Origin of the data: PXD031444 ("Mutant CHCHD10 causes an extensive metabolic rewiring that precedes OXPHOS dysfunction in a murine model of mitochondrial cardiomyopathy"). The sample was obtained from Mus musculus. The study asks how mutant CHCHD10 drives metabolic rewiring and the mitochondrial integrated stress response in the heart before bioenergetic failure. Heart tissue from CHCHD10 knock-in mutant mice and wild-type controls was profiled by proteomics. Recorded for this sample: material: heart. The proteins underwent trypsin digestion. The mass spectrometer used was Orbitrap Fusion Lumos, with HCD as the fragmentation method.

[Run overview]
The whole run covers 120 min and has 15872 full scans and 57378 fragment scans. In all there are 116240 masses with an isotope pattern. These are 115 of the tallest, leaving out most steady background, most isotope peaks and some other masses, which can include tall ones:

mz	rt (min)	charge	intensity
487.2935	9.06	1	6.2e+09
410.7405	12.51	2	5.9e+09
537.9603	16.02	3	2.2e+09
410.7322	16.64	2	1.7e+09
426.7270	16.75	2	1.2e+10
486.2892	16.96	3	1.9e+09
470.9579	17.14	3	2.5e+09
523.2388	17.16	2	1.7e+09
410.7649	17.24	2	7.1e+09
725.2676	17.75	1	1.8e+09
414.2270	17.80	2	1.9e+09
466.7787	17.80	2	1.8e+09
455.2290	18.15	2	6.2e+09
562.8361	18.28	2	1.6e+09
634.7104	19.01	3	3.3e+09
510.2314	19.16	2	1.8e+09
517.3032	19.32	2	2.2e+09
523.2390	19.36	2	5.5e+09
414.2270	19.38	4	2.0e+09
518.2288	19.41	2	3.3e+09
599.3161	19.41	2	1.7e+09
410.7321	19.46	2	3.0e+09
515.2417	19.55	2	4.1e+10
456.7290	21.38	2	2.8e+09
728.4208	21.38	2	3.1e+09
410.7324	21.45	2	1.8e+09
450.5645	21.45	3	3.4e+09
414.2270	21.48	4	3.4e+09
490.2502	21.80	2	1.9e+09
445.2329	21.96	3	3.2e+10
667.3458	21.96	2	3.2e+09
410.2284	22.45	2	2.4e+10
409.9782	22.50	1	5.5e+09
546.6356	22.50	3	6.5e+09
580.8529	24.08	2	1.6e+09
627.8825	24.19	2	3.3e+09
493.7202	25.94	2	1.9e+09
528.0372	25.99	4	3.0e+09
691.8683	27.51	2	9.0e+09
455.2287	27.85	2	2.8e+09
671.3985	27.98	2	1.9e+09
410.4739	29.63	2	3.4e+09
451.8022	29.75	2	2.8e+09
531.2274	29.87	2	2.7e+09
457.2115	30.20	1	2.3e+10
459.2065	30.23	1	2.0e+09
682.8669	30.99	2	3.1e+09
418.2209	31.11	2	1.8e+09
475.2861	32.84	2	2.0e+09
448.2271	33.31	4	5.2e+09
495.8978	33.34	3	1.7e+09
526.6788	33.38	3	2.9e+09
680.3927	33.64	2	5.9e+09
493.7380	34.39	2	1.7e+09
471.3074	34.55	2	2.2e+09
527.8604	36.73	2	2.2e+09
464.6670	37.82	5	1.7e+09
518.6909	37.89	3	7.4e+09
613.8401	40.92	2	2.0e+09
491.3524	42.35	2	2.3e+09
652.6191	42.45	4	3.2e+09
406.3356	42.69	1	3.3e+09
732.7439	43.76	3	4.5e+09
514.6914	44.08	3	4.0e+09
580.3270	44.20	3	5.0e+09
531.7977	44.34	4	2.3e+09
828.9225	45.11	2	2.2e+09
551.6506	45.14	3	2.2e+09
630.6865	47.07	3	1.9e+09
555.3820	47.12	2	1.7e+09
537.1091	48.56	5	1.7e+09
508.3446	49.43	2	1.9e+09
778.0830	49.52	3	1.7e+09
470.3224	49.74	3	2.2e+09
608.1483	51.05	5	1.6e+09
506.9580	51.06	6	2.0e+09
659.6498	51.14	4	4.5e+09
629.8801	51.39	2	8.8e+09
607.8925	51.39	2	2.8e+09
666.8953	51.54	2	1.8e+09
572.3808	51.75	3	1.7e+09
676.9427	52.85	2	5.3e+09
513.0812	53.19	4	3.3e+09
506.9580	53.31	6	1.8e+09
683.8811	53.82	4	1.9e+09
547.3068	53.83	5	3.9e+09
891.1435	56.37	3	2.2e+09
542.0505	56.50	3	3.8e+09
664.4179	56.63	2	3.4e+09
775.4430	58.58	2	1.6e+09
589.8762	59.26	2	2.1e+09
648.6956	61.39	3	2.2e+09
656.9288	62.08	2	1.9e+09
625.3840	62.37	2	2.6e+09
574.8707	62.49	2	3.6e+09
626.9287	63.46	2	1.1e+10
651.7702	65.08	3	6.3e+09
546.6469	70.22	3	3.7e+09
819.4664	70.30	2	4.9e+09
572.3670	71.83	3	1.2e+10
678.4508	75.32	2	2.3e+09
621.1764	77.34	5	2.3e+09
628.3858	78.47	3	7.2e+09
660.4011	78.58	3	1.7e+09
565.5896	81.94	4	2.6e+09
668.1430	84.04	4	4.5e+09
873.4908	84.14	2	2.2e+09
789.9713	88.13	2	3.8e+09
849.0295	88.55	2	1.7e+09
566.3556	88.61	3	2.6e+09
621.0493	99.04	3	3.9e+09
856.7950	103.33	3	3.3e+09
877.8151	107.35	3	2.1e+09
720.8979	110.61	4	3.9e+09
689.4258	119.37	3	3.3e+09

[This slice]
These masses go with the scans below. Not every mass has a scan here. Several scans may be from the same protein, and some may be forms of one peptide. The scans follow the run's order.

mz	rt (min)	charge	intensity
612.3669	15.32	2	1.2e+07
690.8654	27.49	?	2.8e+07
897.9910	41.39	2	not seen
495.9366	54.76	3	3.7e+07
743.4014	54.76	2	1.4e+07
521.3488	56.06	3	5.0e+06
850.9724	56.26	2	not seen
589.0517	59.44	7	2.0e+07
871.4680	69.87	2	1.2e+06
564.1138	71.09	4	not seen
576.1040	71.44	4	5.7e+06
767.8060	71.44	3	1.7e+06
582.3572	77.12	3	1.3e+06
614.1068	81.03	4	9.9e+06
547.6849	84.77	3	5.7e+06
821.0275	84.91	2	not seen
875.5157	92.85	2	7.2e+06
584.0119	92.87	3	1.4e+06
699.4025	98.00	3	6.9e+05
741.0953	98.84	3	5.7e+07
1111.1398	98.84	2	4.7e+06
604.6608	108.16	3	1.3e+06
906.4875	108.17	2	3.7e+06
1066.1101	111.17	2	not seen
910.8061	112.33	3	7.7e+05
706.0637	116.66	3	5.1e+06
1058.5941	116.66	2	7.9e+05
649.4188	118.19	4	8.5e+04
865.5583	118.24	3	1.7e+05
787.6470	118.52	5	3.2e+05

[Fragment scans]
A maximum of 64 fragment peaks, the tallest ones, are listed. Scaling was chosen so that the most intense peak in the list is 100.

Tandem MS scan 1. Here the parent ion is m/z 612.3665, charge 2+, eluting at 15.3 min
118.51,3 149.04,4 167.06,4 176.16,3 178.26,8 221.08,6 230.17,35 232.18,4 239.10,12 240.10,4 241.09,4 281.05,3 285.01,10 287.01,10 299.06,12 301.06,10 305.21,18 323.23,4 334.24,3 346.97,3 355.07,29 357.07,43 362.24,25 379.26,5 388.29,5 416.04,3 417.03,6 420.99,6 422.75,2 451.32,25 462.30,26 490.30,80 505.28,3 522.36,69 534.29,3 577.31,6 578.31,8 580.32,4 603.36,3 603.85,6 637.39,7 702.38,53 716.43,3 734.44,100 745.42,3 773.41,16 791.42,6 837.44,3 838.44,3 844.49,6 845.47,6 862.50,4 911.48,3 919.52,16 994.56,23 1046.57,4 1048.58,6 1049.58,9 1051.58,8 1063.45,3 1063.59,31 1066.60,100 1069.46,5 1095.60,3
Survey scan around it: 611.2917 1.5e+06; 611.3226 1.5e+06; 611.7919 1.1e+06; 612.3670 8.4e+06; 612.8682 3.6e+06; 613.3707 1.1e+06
First choice: (+304.21)-GAGPDAK(+304.21)
ID confidence: near certain, 99%
Source protein: Per3 (Per3, O89119)
Ion assignments:
- 734.44: y4
- 490.30: b3
- 522.36: y2
- 702.38: b5
- 462.30: a3
- 451.32: y1
- 362.24: b1
- 305.21: cleaved tag
- 773.41: b6
- 637.39: y3
- 845.47: y6-NH3
- 603.85: parent-NH3^2+
- 844.49: y6-H2O
- 862.50: y6
- 603.36: parent-H2O^2+
- 745.42: a6
- 334.24: a1
- 716.43: y4-H2O
- 422.75: y6-H2O^2+

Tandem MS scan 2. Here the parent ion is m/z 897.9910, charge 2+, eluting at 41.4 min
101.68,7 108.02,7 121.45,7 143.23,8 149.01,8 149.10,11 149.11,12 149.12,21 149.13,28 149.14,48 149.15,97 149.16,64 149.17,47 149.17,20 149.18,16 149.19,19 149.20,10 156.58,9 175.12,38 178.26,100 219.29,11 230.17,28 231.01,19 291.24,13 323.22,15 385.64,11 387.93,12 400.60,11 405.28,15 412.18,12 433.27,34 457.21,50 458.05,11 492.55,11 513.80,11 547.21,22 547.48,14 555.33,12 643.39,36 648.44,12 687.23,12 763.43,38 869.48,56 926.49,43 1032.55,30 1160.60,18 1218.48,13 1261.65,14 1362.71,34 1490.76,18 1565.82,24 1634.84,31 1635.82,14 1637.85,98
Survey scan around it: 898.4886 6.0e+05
First choice: (+304.21)-QTTQYPEANALVR
ID confidence: near certain, 99%
Source protein: Complement C1q subcomponent subunit C (C1qc, Q02105)
Ion assignments:
- 869.48: y8
- 926.49: b5
- 763.43: b4
- 175.12: y1
- 643.39: y6
- 433.27: b1
- 1362.71: y12
- 1032.55: y9
- 1160.60: y10
- 405.28: a1
- 1261.65: y11
- 555.33: y5-NH3
- 412.18: internal PEAN

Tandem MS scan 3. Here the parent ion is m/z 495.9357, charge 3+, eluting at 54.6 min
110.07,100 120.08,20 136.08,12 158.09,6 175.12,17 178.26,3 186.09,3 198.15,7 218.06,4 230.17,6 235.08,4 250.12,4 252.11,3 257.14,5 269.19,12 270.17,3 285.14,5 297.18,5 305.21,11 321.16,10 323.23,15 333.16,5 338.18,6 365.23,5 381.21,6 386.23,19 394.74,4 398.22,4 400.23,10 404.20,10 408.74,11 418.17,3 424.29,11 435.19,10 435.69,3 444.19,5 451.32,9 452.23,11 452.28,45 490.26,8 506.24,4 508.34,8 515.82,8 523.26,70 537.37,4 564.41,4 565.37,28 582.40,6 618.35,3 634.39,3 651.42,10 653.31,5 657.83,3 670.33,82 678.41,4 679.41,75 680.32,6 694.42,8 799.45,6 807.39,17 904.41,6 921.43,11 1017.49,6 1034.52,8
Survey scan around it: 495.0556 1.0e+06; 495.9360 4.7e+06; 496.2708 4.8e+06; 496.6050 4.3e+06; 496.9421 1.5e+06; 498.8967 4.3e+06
First choice: (+304.21)-FLNHFANYR
ID confidence: near certain, 99%
Source protein: NADH dehydrogenase [ubiquinone] 1 alpha subcomplex subunit 9, mitochondrial (Ndufa9, Q9DC69)
Ion assignments:
- 110.07: H immonium
- 670.33: y5
- 679.41: b3
- 523.26: y4
- 452.28: b1
- 565.37: b2
- 120.08: F immonium
- 175.12: y1
- 807.39: y6
- 136.08: Y immonium
- 305.21: cleaved tag
- 452.23: y3
- 921.43: y7
- 408.74: b4^2+
- 424.29: a1
- 400.23: b4-NH3^2+
- 404.20: y6^2+
- 651.42: a3
- 321.16: y2-NH3
- 435.19: y3-NH3
- 490.26: parent-NH3^3+
- 1034.52: y8
- 338.18: y2
- 799.45: b4-NH3
- 1017.49: y8-NH3
- 158.09: y1-NH3
- 904.41: y7-NH3
- 257.14: internal HF-CO
- 285.14: internal HF
- 653.31: y5-NH3
- 333.16: internal FAN
- 537.37: a2
- 506.24: y4-NH3
- 186.09: internal AN
- 252.11: internal NH

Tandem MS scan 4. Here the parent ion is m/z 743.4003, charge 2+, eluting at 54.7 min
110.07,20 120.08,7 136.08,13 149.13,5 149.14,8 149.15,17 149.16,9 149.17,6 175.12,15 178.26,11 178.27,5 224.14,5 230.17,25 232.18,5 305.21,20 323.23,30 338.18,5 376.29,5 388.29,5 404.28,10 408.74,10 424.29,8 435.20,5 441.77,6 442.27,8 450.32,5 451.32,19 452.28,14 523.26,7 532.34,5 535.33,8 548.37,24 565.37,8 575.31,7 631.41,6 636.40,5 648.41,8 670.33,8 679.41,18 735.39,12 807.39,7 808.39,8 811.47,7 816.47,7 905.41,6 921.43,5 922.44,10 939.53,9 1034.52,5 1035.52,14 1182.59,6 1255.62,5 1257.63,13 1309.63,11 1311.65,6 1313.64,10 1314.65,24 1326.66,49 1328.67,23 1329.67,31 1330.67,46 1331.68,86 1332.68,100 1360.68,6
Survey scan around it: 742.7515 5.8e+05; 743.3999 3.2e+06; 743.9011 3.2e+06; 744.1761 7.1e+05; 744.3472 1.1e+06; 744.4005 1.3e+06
The same neutral mass as scan 3, in a different charge state and at about the same time. Recurring here: scan 3's b4^2+, y1, y2, y4, y5, y6, y7 and y8.
First choice: (+304.21)-FLNHFANYR
ID confidence: near certain, 99%
Source protein: NADH dehydrogenase [ubiquinone] 1 alpha subcomplex subunit 9, mitochondrial (Ndufa9, Q9DC69)
Ion assignments:
- 110.07: H immonium
- 305.21: cleaved tag
- 679.41: b3
- 175.12: y1
- 452.28: b1
- 136.08: Y immonium
- 408.74: b4^2+
- 424.29: a1
- 565.37: b2
- 670.33: y5
- 816.47: b4
- 523.26: y4
- 120.08: F immonium
- 807.39: y6
- 338.18: y2
- 921.43: y7
- 435.20: y3-NH3
- 1034.52: y8

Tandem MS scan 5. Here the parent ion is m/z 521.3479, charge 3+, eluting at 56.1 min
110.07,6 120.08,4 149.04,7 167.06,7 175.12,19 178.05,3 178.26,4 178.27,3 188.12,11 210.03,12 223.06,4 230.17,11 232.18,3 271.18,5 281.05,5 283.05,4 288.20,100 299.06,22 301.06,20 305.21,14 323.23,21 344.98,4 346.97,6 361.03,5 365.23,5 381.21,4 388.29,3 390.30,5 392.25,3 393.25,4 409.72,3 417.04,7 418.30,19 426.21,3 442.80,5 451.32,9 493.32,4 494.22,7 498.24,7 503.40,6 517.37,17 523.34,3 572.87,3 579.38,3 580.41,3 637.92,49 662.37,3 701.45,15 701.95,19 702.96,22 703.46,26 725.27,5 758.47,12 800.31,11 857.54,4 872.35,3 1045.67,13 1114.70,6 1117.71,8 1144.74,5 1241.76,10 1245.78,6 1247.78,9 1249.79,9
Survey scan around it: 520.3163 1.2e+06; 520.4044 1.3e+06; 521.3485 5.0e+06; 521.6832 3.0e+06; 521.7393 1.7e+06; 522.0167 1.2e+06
First choice: (+304.21)-IVPIK(+304.21)DIR
ID confidence: near certain, 98%
Source protein: Insulin-degrading enzyme (Ide, Q9JHR7)
Ion assignments:
- 288.20: y2
- 637.92: b6^2+
- 418.30: b1
- 175.12: y1
- 517.37: b2
- 305.21: cleaved tag
- 1045.67: y6
- 758.47: internal PIK(+304.21)D
- 390.30: a1
- 1144.74: y7
- 271.18: y2-NH3
- 572.87: y7^2+
- 580.41: b5^2+
- 523.34: y6^2+

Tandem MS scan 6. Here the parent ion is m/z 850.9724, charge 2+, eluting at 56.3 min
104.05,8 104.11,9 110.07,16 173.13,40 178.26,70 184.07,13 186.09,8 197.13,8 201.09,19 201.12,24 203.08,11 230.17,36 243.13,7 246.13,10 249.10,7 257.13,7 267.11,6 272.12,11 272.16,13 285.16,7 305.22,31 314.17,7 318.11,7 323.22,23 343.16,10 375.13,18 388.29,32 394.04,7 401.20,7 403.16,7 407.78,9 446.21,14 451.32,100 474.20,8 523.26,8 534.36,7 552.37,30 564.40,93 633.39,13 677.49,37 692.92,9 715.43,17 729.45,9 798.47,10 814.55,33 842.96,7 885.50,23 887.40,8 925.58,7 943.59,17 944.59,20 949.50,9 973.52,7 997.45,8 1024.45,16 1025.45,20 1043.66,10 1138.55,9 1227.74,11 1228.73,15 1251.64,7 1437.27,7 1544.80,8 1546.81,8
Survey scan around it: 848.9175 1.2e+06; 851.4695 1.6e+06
First choice: MADGVANVEHILK(+304.21)
ID confidence: near certain, 99%
Source protein: Cytosolic 5'-nucleotidase 3A (Nt5c3a, Q9D020)
Ion assignments:
- 451.32: y1
- 564.40: y2
- 677.49: y3
- 814.55: y4
- 305.22: cleaved tag
- 944.59: y5 isotope
- 1025.45: b10 isotope
- 375.13: b4
- 943.59: y5
- 1024.45: b10
- 110.07: H immonium
- 1228.73: y8 isotope
- 446.21: a5
- 1227.74: y8
- 272.12: internal DGV
- 203.08: b2
- 343.16: internal NVE
- 887.40: b9
- 474.20: b5
- 104.05: M immonium
- 285.16: internal VAN
- 925.58: y5-H2O
- 318.11: b3

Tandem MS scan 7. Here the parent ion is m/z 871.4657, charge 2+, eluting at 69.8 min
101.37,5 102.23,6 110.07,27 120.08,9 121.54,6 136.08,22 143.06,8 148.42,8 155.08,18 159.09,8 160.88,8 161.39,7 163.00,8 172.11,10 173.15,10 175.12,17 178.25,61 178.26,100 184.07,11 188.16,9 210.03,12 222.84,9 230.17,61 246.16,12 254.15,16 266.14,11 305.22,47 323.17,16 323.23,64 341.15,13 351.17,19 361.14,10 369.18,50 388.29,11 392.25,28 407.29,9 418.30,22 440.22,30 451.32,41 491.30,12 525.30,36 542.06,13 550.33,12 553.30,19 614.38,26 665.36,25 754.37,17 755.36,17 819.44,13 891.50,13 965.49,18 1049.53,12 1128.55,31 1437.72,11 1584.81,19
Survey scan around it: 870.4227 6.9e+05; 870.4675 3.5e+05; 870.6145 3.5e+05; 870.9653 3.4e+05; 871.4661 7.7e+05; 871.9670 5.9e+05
First choice: (+304.21)-SWSWNYYK(+304.21)
ID confidence: near certain, 99%
Source protein: Sphingomyelin phosphodiesterase (Smpd1, Q04519)
Ion assignments:
- 305.22: cleaved tag
- 451.32: y1
- 1128.55: b6
- 392.25: b1
- 614.38: y2
- 665.36: b3
- 136.08: Y immonium
- 965.49: b5
- 891.50: y4
- 550.33: a2
- 159.09: W immonium

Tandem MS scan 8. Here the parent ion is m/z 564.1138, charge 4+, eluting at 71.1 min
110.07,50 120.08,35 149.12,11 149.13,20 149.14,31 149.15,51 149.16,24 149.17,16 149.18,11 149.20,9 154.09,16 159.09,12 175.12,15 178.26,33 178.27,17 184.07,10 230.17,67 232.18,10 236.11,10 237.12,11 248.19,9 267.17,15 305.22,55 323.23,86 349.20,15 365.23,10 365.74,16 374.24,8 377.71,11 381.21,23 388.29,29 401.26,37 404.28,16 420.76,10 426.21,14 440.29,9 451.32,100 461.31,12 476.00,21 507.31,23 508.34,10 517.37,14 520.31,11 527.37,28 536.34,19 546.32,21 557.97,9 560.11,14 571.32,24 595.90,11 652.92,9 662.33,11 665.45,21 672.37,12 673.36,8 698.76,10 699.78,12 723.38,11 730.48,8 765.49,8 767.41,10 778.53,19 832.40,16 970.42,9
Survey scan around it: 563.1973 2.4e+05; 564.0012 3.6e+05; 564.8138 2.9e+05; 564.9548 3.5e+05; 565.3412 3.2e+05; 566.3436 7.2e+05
First choice: (+304.21)-VLFTALNHGLK(+304.21)K(+304.21)
ID confidence: near certain, 99%
Source protein: Sphingomyelin phosphodiesterase (Smpd1, Q04519)
Ion assignments:
- 451.32: y1
- 305.22: cleaved tag
- 110.07: H immonium
- 120.08: F immonium
- 527.37: y4^2+
- 404.28: b1
- 517.37: b2
- 595.90: y5^2+
- 652.92: y6^2+
- 765.49: b4

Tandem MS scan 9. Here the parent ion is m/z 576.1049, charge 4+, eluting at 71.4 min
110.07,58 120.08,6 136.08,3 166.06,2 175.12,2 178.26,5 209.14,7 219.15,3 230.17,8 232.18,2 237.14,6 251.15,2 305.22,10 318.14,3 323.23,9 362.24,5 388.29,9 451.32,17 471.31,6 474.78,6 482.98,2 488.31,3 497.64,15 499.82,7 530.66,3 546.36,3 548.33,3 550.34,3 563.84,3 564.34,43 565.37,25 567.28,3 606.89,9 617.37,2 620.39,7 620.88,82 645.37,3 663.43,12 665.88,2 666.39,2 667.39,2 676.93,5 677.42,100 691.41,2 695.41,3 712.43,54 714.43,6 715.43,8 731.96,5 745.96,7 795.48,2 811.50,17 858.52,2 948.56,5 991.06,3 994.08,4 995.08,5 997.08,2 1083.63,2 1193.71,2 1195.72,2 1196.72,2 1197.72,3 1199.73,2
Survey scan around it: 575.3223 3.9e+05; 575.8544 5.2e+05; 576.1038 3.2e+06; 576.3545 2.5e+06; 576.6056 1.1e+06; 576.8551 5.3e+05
First choice: (+304.21)-GFK(+304.21)GELIHVFNK(+304.21)
ID confidence: near certain, 99%
Source protein: Cytosolic 5'-nucleotidase 3A (Nt5c3a, Q9D020)
Ion assignments:
- 677.42: b7^2+
- 620.88: b6^2+
- 110.07: H immonium
- 712.43: y3
- 564.34: b5^2+
- 565.37: y2
- 451.32: y1
- 811.50: y4
- 497.64: b8^3+
- 305.22: cleaved tag
- 209.14: internal HV-CO
- 745.96: b8^2+
- 499.82: b4^2+
- 471.31: b3^2+
- 120.08: F immonium
- 474.78: y5^2+
- 237.14: internal HV
- 948.56: y5
- 362.24: b1
- 530.66: b9^3+
- 695.41: y3-NH3
- 548.33: y2-NH3
- 251.15: internal IH
- 795.48: b9^2+

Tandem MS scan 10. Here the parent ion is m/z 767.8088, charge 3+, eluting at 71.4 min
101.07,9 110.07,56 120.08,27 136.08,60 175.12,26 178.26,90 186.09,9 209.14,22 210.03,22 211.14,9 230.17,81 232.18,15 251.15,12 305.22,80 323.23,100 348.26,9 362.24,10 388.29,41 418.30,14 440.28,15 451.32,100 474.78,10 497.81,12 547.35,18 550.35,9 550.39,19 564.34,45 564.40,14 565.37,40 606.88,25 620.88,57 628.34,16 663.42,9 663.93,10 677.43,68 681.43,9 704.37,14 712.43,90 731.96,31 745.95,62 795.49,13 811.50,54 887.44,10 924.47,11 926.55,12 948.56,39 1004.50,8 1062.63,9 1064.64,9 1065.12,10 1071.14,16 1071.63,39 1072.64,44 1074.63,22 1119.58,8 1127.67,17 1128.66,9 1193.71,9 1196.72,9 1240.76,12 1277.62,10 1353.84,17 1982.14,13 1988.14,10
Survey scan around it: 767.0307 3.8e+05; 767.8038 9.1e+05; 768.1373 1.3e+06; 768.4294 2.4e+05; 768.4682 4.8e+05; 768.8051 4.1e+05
The same neutral mass as scan 9, at another charge and at about the same time. Shared peaks include that scan's b8^2+, b9^2+, y1, y2, y3, y4, y5 and y5^2+.
First choice: (+304.21)-GFK(+304.21)GELIHVFNK(+304.21)
ID confidence: very likely, 90%
Source protein: Cytosolic 5'-nucleotidase 3A (Nt5c3a, Q9D020)
Ion assignments:
- 451.32: y1
- 712.43: y3
- 305.22: cleaved tag
- 677.43: b7^2+
- 745.95: b8^2+
- 620.88: b6^2+
- 110.07: H immonium
- 811.50: y4
- 564.34: b5^2+
- 565.37: y2
- 948.56: y5
- 120.08: F immonium
- 547.35: y2-H2O
- 1353.84: b7
- 1127.67: b5
- 795.49: b9^2+
- 1240.76: b6
- 251.15: internal IH
- 474.78: y5^2+
- 362.24: b1

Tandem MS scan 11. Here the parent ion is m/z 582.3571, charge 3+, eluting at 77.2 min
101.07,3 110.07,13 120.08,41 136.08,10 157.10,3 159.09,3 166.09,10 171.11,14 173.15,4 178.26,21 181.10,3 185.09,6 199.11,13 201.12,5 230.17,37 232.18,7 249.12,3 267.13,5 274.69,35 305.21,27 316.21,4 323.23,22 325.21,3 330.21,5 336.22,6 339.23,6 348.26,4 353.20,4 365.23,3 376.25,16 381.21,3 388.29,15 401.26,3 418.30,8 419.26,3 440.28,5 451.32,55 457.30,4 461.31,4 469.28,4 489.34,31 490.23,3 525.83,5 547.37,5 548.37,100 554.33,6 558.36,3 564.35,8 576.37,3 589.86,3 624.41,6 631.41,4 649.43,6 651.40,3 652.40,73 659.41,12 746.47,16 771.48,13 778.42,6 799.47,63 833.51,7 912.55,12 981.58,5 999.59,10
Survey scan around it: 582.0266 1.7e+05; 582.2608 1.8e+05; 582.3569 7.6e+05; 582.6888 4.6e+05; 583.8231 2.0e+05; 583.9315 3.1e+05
First choice: (+304.21)-ALYFISPTPK(+304.21)
ID confidence: near certain, 99%
Source protein: Syntaxin-binding protein 3 (Stxbp3, Q60770)
Ion assignments:
- 548.37: y2
- 652.40: b3
- 799.47: b4
- 451.32: y1
- 120.08: F immonium
- 274.69: y2^2+
- 489.34: b2
- 305.21: cleaved tag
- 746.47: y4
- 376.25: b1
- 171.11: internal PT-CO
- 199.11: internal PT
- 771.48: a4
- 912.55: b5
- 136.08: Y immonium
- 999.59: b6
- 833.51: y5
- 649.43: y3
- 185.09: internal SP
- 624.41: a3
- 201.12: internal IS
- 981.58: b6-H2O
- 631.41: y3-H2O
- 316.21: y3-H2O^2+
- 348.26: a1
- 181.10: internal PT-H2O
- 325.21: y3^2+
- 157.10: internal SP-CO
- 365.23: y4-NH3^2+

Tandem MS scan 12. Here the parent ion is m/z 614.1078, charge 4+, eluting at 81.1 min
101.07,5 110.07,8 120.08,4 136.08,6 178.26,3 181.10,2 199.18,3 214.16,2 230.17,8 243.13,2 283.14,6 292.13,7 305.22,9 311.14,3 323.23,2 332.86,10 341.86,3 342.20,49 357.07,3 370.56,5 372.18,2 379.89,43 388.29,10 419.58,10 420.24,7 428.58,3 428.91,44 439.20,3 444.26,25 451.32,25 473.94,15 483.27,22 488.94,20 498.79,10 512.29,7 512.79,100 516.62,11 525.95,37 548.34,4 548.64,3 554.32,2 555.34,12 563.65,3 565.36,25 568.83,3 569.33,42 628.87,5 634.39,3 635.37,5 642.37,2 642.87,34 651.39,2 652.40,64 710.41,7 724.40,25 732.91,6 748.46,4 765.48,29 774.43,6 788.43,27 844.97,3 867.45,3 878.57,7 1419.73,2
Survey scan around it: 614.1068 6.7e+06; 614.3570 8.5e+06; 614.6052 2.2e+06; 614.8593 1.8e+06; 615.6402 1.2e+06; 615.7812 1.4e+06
First choice: (+304.21)-FLSLSVGQTTLSRERWLR
ID confidence: long shot, 25%
Ion assignments:
- 652.40: b3
- 765.48: b4
- 565.36: b2
- 305.22: cleaved tag
- 101.07: Q immonium
- 120.08: F immonium
- 844.97: y14^2+
- 563.65: y14^3+
- 634.39: b3-H2O

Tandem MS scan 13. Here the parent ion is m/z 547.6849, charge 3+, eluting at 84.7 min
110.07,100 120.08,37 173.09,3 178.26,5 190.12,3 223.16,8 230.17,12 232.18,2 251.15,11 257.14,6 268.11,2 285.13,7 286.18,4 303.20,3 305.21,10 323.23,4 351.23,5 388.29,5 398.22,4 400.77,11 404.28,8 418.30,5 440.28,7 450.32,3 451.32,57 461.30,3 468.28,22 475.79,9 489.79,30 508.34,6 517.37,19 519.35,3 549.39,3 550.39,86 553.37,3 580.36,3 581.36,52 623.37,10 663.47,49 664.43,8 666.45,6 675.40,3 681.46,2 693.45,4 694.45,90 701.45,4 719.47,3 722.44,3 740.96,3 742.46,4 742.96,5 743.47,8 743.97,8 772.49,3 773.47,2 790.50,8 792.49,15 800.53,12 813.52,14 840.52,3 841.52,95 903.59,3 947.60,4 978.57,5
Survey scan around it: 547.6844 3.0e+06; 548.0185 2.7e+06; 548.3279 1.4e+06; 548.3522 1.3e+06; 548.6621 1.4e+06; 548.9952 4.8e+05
First choice: (+304.21)-YLLFHLVK(+304.21)
ID confidence: near certain, 99%
Source protein: NADH dehydrogenase [ubiquinone] 1 alpha subcomplex subunit 9, mitochondrial (Ndufa9, Q9DC69)
Ion assignments:
- 110.07: H immonium
- 841.52: b4
- 694.45: b3
- 550.39: y2
- 451.32: y1
- 581.36: b2
- 663.47: y3
- 120.08: F immonium
- 489.79: b5^2+
- 468.28: b1
- 813.52: a4
- 800.53: y4
- 400.77: y4^2+
- 251.15: internal HL
- 305.21: cleaved tag
- 223.16: internal HL-CO
- 285.13: internal FH
- 440.28: a1
- 257.14: internal FH-CO
- 666.45: a3
- 978.57: b5
- 398.22: internal LFH
- 947.60: y5
- 553.37: a2

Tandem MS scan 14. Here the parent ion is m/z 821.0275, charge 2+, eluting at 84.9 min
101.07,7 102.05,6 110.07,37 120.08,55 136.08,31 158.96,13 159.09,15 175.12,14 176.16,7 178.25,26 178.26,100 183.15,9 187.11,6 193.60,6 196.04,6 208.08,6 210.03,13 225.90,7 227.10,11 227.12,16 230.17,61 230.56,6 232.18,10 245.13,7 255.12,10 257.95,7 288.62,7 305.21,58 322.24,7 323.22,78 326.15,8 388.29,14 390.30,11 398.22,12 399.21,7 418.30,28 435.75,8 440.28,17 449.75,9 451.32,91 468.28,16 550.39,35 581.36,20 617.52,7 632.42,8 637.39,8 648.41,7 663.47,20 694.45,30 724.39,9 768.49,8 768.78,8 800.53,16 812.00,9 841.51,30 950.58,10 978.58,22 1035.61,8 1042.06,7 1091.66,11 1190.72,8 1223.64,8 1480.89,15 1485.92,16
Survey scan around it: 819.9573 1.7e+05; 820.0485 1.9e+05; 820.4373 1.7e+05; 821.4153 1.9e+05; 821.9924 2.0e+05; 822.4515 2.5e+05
The same neutral mass as scan 13, in a different charge state and at about the same time. Shared peaks include scan 13's b2, b3, b4, b5, y1, y2, y3 and y4.
First choice: (+304.21)-YLLFHLVK(+304.21)
ID confidence: near certain, 99%
Source protein: NADH dehydrogenase [ubiquinone] 1 alpha subcomplex subunit 9, mitochondrial (Ndufa9, Q9DC69)
Ion assignments:
- 451.32: y1
- 305.21: cleaved tag
- 120.08: F immonium
- 110.07: H immonium
- 550.39: y2
- 136.08: Y immonium
- 694.45: b3
- 841.51: b4
- 978.58: b5
- 581.36: b2
- 663.47: y3
- 440.28: a1
- 800.53: y4
- 468.28: b1
- 398.22: internal LFH
- 1091.66: b6
- 950.58: a5
- 1190.72: b7

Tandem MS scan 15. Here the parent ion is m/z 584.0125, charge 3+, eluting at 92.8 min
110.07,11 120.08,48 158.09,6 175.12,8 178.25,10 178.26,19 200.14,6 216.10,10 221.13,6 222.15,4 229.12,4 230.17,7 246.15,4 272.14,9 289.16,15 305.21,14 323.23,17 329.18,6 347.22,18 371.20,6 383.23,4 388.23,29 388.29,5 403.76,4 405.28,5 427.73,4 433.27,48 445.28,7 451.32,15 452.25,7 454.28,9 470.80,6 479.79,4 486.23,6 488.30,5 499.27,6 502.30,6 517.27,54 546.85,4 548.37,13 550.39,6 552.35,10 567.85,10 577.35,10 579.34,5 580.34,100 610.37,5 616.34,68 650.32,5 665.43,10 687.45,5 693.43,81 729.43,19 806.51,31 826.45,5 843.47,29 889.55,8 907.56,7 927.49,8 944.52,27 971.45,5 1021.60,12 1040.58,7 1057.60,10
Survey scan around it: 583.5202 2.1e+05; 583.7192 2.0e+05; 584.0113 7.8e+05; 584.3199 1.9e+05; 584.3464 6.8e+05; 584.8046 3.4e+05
First choice: (+304.21)-QFLLTNLVEVGGR
ID confidence: near certain, 99%
Source protein: sn-1-specific diacylglycerol lipase ABHD11 (Abhd11, Q8K4F5)
Ion assignments:
- 580.34: b2
- 693.43: b3
- 616.34: y6
- 517.27: y5
- 433.27: b1
- 120.08: F immonium
- 806.51: b4
- 843.47: y8
- 388.23: y4
- 944.52: y9
- 729.43: y7
- 289.16: y3
- 305.21: cleaved tag
- 1021.60: b6
- 1057.60: y10
- 216.10: internal TN
- 665.43: a3
- 552.35: a2
- 272.14: y3-NH3
- 889.55: b5-H2O
- 927.49: y9-NH3
- 175.12: y1
- 907.56: b5
- 1040.58: y10-NH3
- 329.18: internal LTN
- 158.09: y1-NH3
- 371.20: y4-NH3
- 499.27: y5-H2O
- 826.45: y8-NH3
- 405.28: a1
- 229.12: internal VE

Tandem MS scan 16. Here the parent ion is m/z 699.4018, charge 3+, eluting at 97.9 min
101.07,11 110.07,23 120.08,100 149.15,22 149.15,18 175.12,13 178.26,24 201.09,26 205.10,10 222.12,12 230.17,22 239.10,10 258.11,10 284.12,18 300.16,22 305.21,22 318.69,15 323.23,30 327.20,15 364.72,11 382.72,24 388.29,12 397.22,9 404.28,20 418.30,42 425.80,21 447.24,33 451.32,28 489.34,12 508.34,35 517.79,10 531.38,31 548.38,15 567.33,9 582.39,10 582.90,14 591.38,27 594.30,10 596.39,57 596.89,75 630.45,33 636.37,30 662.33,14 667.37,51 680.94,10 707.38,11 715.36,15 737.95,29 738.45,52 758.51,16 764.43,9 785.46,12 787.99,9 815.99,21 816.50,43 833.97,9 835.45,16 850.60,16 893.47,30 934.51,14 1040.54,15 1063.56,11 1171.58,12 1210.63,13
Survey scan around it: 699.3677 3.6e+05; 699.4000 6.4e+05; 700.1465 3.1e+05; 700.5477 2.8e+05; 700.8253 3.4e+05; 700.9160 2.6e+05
First choice: (+304.21)-ILVQQFEVQLQQYR
ID confidence: near certain, 99%
Source protein: Nucleoporin p58/p45 (Nup58, Q8R332)
Ion assignments:
- 120.08: F immonium
- 418.30: b1
- 630.45: b3
- 531.38: b2
- 305.21: cleaved tag
- 758.51: b4
- 835.45: y6
- 934.51: y7
- 175.12: y1
- 1210.63: y9
- 1063.56: y8
- 707.38: y5
- 101.07: Q immonium
- 594.30: y4

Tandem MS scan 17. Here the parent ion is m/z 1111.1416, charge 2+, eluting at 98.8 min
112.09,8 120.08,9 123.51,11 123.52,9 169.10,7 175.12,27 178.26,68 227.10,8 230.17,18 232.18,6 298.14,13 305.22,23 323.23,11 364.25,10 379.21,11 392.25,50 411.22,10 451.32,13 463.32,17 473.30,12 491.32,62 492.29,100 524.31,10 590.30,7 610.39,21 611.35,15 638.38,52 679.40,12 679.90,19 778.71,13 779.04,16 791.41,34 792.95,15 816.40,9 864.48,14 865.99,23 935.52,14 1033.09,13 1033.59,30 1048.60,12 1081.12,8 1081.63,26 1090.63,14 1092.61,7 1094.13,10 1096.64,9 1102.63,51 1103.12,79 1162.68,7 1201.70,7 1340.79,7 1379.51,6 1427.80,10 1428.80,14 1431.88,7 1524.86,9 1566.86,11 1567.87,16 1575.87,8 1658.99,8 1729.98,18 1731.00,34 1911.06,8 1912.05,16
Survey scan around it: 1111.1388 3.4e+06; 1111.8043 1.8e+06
First choice: (+304.21)-SVFPEAIIIRPSDIFGR
ID confidence: near certain, 99%
Source protein: NADH dehydrogenase [ubiquinone] 1 alpha subcomplex subunit 9, mitochondrial (Ndufa9, Q9DC69)
Ion assignments:
- 492.29: y4
- 491.32: b2
- 638.38: b3
- 1102.63: parent-NH3^2+
- 392.25: b1
- 791.41: y7
- 1731.00: b13 isotope
- 175.12: y1
- 305.22: cleaved tag
- 865.99: y15^2+
- 610.39: a3
- 1729.98: b13
- 463.32: a2
- 1567.87: y14-NH3 isotope
- 935.52: b6
- 864.48: b5
- 298.14: internal PEA
- 473.30: b2-H2O
- 1048.60: b7
- 679.40: y12^2+
- 379.21: y3
- 1566.86: y14-NH3
- 411.22: internal PEAI
- 364.25: a1
- 524.31: internal PEAII
- 120.08: F immonium
- 227.10: internal PE
- 112.09: R-NH3 immonium
- 1340.79: y12-NH3
- 590.30: y5-NH3

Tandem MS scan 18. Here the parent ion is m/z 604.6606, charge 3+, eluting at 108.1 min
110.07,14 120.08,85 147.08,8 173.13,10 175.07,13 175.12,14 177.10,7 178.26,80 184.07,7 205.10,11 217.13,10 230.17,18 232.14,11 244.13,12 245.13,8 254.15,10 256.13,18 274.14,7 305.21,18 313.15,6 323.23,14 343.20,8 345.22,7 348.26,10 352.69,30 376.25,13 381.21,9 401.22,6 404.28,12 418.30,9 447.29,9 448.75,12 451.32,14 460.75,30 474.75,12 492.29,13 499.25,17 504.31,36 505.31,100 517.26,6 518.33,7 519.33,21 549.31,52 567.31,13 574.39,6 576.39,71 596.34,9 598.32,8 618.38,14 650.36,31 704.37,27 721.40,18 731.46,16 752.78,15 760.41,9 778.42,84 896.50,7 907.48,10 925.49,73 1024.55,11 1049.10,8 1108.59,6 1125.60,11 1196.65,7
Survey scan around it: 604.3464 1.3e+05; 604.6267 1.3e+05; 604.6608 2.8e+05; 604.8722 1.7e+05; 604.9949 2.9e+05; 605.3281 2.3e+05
First choice: SSVSGVVATVFGATGFLGR
ID confidence: near certain, 99%
Source protein: NADH dehydrogenase [ubiquinone] 1 alpha subcomplex subunit 9, mitochondrial (Ndufa9, Q9DC69)
Ion assignments:
- 120.08: F immonium
- 778.42: y8
- 925.49: y9
- 549.31: y5
- 650.36: y6
- 352.69: y7-NH3^2+
- 704.37: y7-NH3
- 721.40: y7
- 256.13: b3-H2O
- 499.25: b6-H2O
- 175.12: y1
- 492.29: y4
- 175.07: b2
- 244.13: internal VSG
- 1024.55: y10
- 205.10: internal FG
- 1125.60: y11
- 232.14: y2
- 907.48: y9-H2O
- 760.41: y8-H2O
- 598.32: b7-H2O
- 147.08: a2
- 343.20: internal VSGV
- 345.22: y3
- 1196.65: y12
- 177.10: internal FG-CO
- 274.14: b3
- 517.26: b6

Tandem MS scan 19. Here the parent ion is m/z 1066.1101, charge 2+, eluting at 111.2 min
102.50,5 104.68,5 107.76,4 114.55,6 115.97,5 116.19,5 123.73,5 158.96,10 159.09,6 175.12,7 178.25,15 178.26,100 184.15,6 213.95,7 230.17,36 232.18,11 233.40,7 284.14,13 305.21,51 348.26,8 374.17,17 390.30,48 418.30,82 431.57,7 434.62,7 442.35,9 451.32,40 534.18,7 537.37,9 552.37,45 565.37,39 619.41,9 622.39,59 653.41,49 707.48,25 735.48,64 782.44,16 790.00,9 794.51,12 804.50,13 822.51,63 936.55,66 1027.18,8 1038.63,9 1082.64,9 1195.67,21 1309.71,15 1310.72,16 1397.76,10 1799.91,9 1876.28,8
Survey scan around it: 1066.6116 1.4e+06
First choice: (+304.21)-LFGLSPFEPWTTK(+304.21)
ID confidence: near certain, 99%
Source protein: NADH dehydrogenase [ubiquinone] 1 alpha subcomplex subunit 9, mitochondrial (Ndufa9, Q9DC69)
Ion assignments:
- 418.30: b1
- 936.55: y5
- 735.48: b4
- 822.51: b5
- 622.39: b3
- 305.21: cleaved tag
- 653.41: y3
- 390.30: a1
- 552.37: y2
- 451.32: y1
- 565.37: b2
- 707.48: a4
- 1195.67: b8
- 374.17: internal PFE
- 1310.72: y8 isotope
- 1309.71: y8
- 804.50: b5-H2O
- 284.14: internal PW
- 794.51: a5
- 537.37: a2
- 159.09: W immonium

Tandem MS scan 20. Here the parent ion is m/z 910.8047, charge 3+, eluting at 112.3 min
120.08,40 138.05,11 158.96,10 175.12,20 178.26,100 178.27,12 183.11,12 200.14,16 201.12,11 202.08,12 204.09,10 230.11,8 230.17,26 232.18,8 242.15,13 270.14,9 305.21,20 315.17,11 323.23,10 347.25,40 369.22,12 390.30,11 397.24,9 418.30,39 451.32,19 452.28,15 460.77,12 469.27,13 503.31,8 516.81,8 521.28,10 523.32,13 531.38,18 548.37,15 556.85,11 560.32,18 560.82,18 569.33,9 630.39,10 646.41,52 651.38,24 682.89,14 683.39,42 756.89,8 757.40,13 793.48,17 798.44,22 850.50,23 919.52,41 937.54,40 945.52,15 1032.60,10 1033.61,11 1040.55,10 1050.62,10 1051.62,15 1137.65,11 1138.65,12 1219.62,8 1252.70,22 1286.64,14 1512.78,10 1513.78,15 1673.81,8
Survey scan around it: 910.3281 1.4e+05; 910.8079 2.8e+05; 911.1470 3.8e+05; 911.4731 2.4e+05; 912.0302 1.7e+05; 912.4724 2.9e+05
First choice: (+304.21)-FAQFFLC(+57.02)PLFDASC(+57.02)K(+304.21)DR
ID confidence: near certain, 99%
Source protein: a variant or close relative of Insulin-degrading enzyme (Ide, Q9JHR7)
Ion assignments:
- 120.08: F immonium
- 651.38: b3
- 798.44: b4
- 175.12: y1
- 305.21: cleaved tag
- 945.52: b5
- 1513.78: y10 isotope
- 452.28: b1
- 757.40: y10^2+ isotope
- 523.32: b2
- 1512.78: y10
- 1040.55: y6
- 756.89: y10^2+

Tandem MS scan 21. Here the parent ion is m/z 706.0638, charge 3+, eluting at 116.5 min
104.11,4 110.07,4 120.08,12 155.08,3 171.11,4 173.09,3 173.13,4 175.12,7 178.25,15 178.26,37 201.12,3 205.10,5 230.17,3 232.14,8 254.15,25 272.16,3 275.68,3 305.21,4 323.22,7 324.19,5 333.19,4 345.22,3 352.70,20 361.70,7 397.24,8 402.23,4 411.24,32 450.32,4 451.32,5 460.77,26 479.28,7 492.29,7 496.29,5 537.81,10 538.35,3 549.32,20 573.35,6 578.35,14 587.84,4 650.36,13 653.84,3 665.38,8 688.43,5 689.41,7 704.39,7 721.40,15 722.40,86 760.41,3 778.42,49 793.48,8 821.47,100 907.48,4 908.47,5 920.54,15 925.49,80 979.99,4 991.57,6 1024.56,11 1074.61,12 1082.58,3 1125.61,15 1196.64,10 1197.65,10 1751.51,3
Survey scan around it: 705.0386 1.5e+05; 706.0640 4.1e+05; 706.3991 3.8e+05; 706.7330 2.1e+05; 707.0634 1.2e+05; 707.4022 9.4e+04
Relative to scan 18, this peptide measures about 304.21 Da heavier. Recurring here: that scan's y5, y6, y7, y8, y9, y10, y11 and y12. Shifted by that mass: that scan's b2 to 479.28, b3 to 578.35, b6 to 821.47.
First choice: (+304.21)-SSVSGVVATVFGATGFLGR
ID confidence: near certain, 99%
Source protein: NADH dehydrogenase [ubiquinone] 1 alpha subcomplex subunit 9, mitochondrial (Ndufa9, Q9DC69)
Ion assignments:
- 821.47: b6
- 722.40: b5
- 925.49: y9
- 778.42: y8
- 254.15: internal VAT-H2O
- 549.32: y5
- 920.54: b7
- 1125.61: y11
- 721.40: y7
- 578.35: b3
- 650.36: y6
- 1074.61: b9-H2O
- 120.08: F immonium
- 1024.56: y10
- 1197.65: y12 isotope
- 1196.64: y12
- 665.38: b4
- 793.48: a6
- 232.14: y2
- 175.12: y1
- 704.39: b5-H2O
- 492.29: y4
- 479.28: b2
- 991.57: b8
- 205.10: internal FG
- 305.21: cleaved tag
- 173.13: internal TV-CO
- 171.11: internal VA
- 907.48: y9-H2O
- 173.09: internal AT
- 760.41: y8-H2O
- 201.12: internal TV
- 345.22: y3
- 272.16: internal VAT
- 155.08: internal AT-H2O

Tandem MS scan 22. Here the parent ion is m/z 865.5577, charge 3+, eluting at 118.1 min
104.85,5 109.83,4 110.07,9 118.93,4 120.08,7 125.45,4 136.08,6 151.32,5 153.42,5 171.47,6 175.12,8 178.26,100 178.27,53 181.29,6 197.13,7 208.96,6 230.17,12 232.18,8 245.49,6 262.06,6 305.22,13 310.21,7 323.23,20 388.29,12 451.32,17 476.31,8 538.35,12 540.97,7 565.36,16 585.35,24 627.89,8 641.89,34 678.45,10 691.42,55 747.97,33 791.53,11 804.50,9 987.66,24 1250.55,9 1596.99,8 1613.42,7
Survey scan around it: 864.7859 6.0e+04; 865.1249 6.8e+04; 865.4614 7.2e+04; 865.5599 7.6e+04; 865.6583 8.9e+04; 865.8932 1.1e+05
First choice: (+304.21)-VK(+304.21)DSMLVLLPVLLNK(+304.21)
ID confidence: near certain, 99%
Source protein: Syntaxin-binding protein 3 (Stxbp3, Q60770)
Ion assignments:
- 691.42: b7^2+
- 641.89: b6^2+
- 747.97: b8^2+
- 987.66: y6
- 585.35: b5^2+
- 451.32: y1
- 565.36: y2
- 305.22: cleaved tag
- 791.53: y4
- 678.45: y3
- 804.50: b9^2+
- 476.31: b3^2+
- 310.21: internal LPV

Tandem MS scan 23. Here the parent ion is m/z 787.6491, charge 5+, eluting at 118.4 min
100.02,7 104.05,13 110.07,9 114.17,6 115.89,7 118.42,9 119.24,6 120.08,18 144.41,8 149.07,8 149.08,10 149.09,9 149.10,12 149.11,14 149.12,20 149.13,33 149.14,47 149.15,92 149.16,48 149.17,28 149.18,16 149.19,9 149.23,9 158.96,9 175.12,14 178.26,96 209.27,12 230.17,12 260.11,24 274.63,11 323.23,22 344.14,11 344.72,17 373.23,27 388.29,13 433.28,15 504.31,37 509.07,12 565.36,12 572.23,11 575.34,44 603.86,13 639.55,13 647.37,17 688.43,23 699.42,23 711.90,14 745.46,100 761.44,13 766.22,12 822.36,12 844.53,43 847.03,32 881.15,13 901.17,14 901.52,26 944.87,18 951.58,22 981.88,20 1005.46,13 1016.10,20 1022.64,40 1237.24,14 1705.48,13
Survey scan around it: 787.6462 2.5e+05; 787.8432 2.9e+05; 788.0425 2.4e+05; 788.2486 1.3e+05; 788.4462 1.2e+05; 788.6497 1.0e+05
First choice: (+304.21)-QAALGVMQMVEDTLIEHAHTK(+304.21)PLLPSQLVR
ID confidence: very likely, 90%
Source protein: Insulin-degrading enzyme (Ide, Q9JHR7)
Ion assignments:
- 745.46: b5
- 575.34: b3
- 844.53: b6
- 1022.64: y9
- 504.31: b2
- 847.03: y12^2+
- 699.42: y6
- 688.43: b4
- 433.28: b1
- 175.12: y1
- 104.05: M immonium
- 344.14: internal VED
- 110.07: H immonium

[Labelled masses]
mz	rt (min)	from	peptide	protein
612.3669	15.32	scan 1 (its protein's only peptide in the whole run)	(+304.21)-GAGPDAK(+304.21)	Per3 (rests on one peptide)
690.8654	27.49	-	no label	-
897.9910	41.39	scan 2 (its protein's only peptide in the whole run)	(+304.21)-QTTQYPEANALVR	C1qc (rests on one peptide)
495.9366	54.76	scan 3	(+304.21)-FLNHFANYR	Ndufa9
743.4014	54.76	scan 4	(+304.21)-FLNHFANYR	Ndufa9
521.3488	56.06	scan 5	(+304.21)-IVPIK(+304.21)DIR	Ide
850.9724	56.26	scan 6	MADGVANVEHILK(+304.21)	Nt5c3a
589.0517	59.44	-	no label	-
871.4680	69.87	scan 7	(+304.21)-SWSWNYYK(+304.21)	Smpd1
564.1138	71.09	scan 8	(+304.21)-VLFTALNHGLK(+304.21)K(+304.21)	Smpd1
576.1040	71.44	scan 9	(+304.21)-GFK(+304.21)GELIHVFNK(+304.21)	Nt5c3a
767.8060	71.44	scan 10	(+304.21)-GFK(+304.21)GELIHVFNK(+304.21)	Nt5c3a
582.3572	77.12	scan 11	(+304.21)-ALYFISPTPK(+304.21)	Stxbp3
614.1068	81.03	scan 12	(+304.21)-FLSLSVGQTTLSRERWLR (only a guess)	-
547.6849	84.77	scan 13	(+304.21)-YLLFHLVK(+304.21)	Ndufa9
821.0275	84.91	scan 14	(+304.21)-YLLFHLVK(+304.21)	Ndufa9
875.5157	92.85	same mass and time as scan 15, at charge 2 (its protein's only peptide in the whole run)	(+304.21)-QFLLTNLVEVGGR	Abhd11 (rests on one peptide)
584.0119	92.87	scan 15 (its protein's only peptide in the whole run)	(+304.21)-QFLLTNLVEVGGR	Abhd11 (rests on one peptide)
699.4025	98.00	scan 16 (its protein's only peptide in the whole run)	(+304.21)-ILVQQFEVQLQQYR	Nup58 (rests on one peptide)
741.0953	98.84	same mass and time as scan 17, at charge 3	(+304.21)-SVFPEAIIIRPSDIFGR	Ndufa9
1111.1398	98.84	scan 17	(+304.21)-SVFPEAIIIRPSDIFGR	Ndufa9
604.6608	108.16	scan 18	SSVSGVVATVFGATGFLGR	Ndufa9
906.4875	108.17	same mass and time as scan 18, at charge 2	SSVSGVVATVFGATGFLGR	Ndufa9
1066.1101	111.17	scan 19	(+304.21)-LFGLSPFEPWTTK(+304.21)	Ndufa9
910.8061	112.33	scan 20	(+304.21)-FAQFFLC(+57.02)PLFDASC(+57.02)K(+304.21)DR	a variant or close relative of Ide
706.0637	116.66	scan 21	(+304.21)-SSVSGVVATVFGATGFLGR	Ndufa9
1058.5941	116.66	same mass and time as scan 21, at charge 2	(+304.21)-SSVSGVVATVFGATGFLGR	Ndufa9
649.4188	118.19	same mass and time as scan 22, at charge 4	(+304.21)-VK(+304.21)DSMLVLLPVLLNK(+304.21)	Stxbp3
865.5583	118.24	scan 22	(+304.21)-VK(+304.21)DSMLVLLPVLLNK(+304.21)	Stxbp3
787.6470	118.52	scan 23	(+304.21)-QAALGVMQMVEDTLIEHAHTK(+304.21)PLLPSQLVR	Ide

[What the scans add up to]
- Scans 3, 4, 13, 14, 17, 18, 19 and 21: 5 peptides of NADH dehydrogenase [ubiquinone] 1 alpha subcomplex subunit 9, mitochondrial (Ndufa9, Q9DC69). These scans cover residues 49-67, 193-209, 213-221, 271-278 and 304-316 of its 377 residues.
- Scans 5, 20 and 23: 3 peptides of Insulin-degrading enzyme (Ide, Q9JHR7) or of its close relatives.
- Scans 6, 9 and 10: 2 peptides of Cytosolic 5'-nucleotidase 3A (Nt5c3a, Q9D020). These scans cover residues 236-247 and 279-291 of its 331 residues.
- Scans 7 and 8: 2 peptides of Sphingomyelin phosphodiesterase (Smpd1, Q04519). These scans cover residues 92-103 and 432-439 of its 627 residues.
- Scans 11 and 22: 2 peptides of Syntaxin-binding protein 3 (Stxbp3, Q60770). These scans cover residues 77-86 and 383-397 of its 592 residues.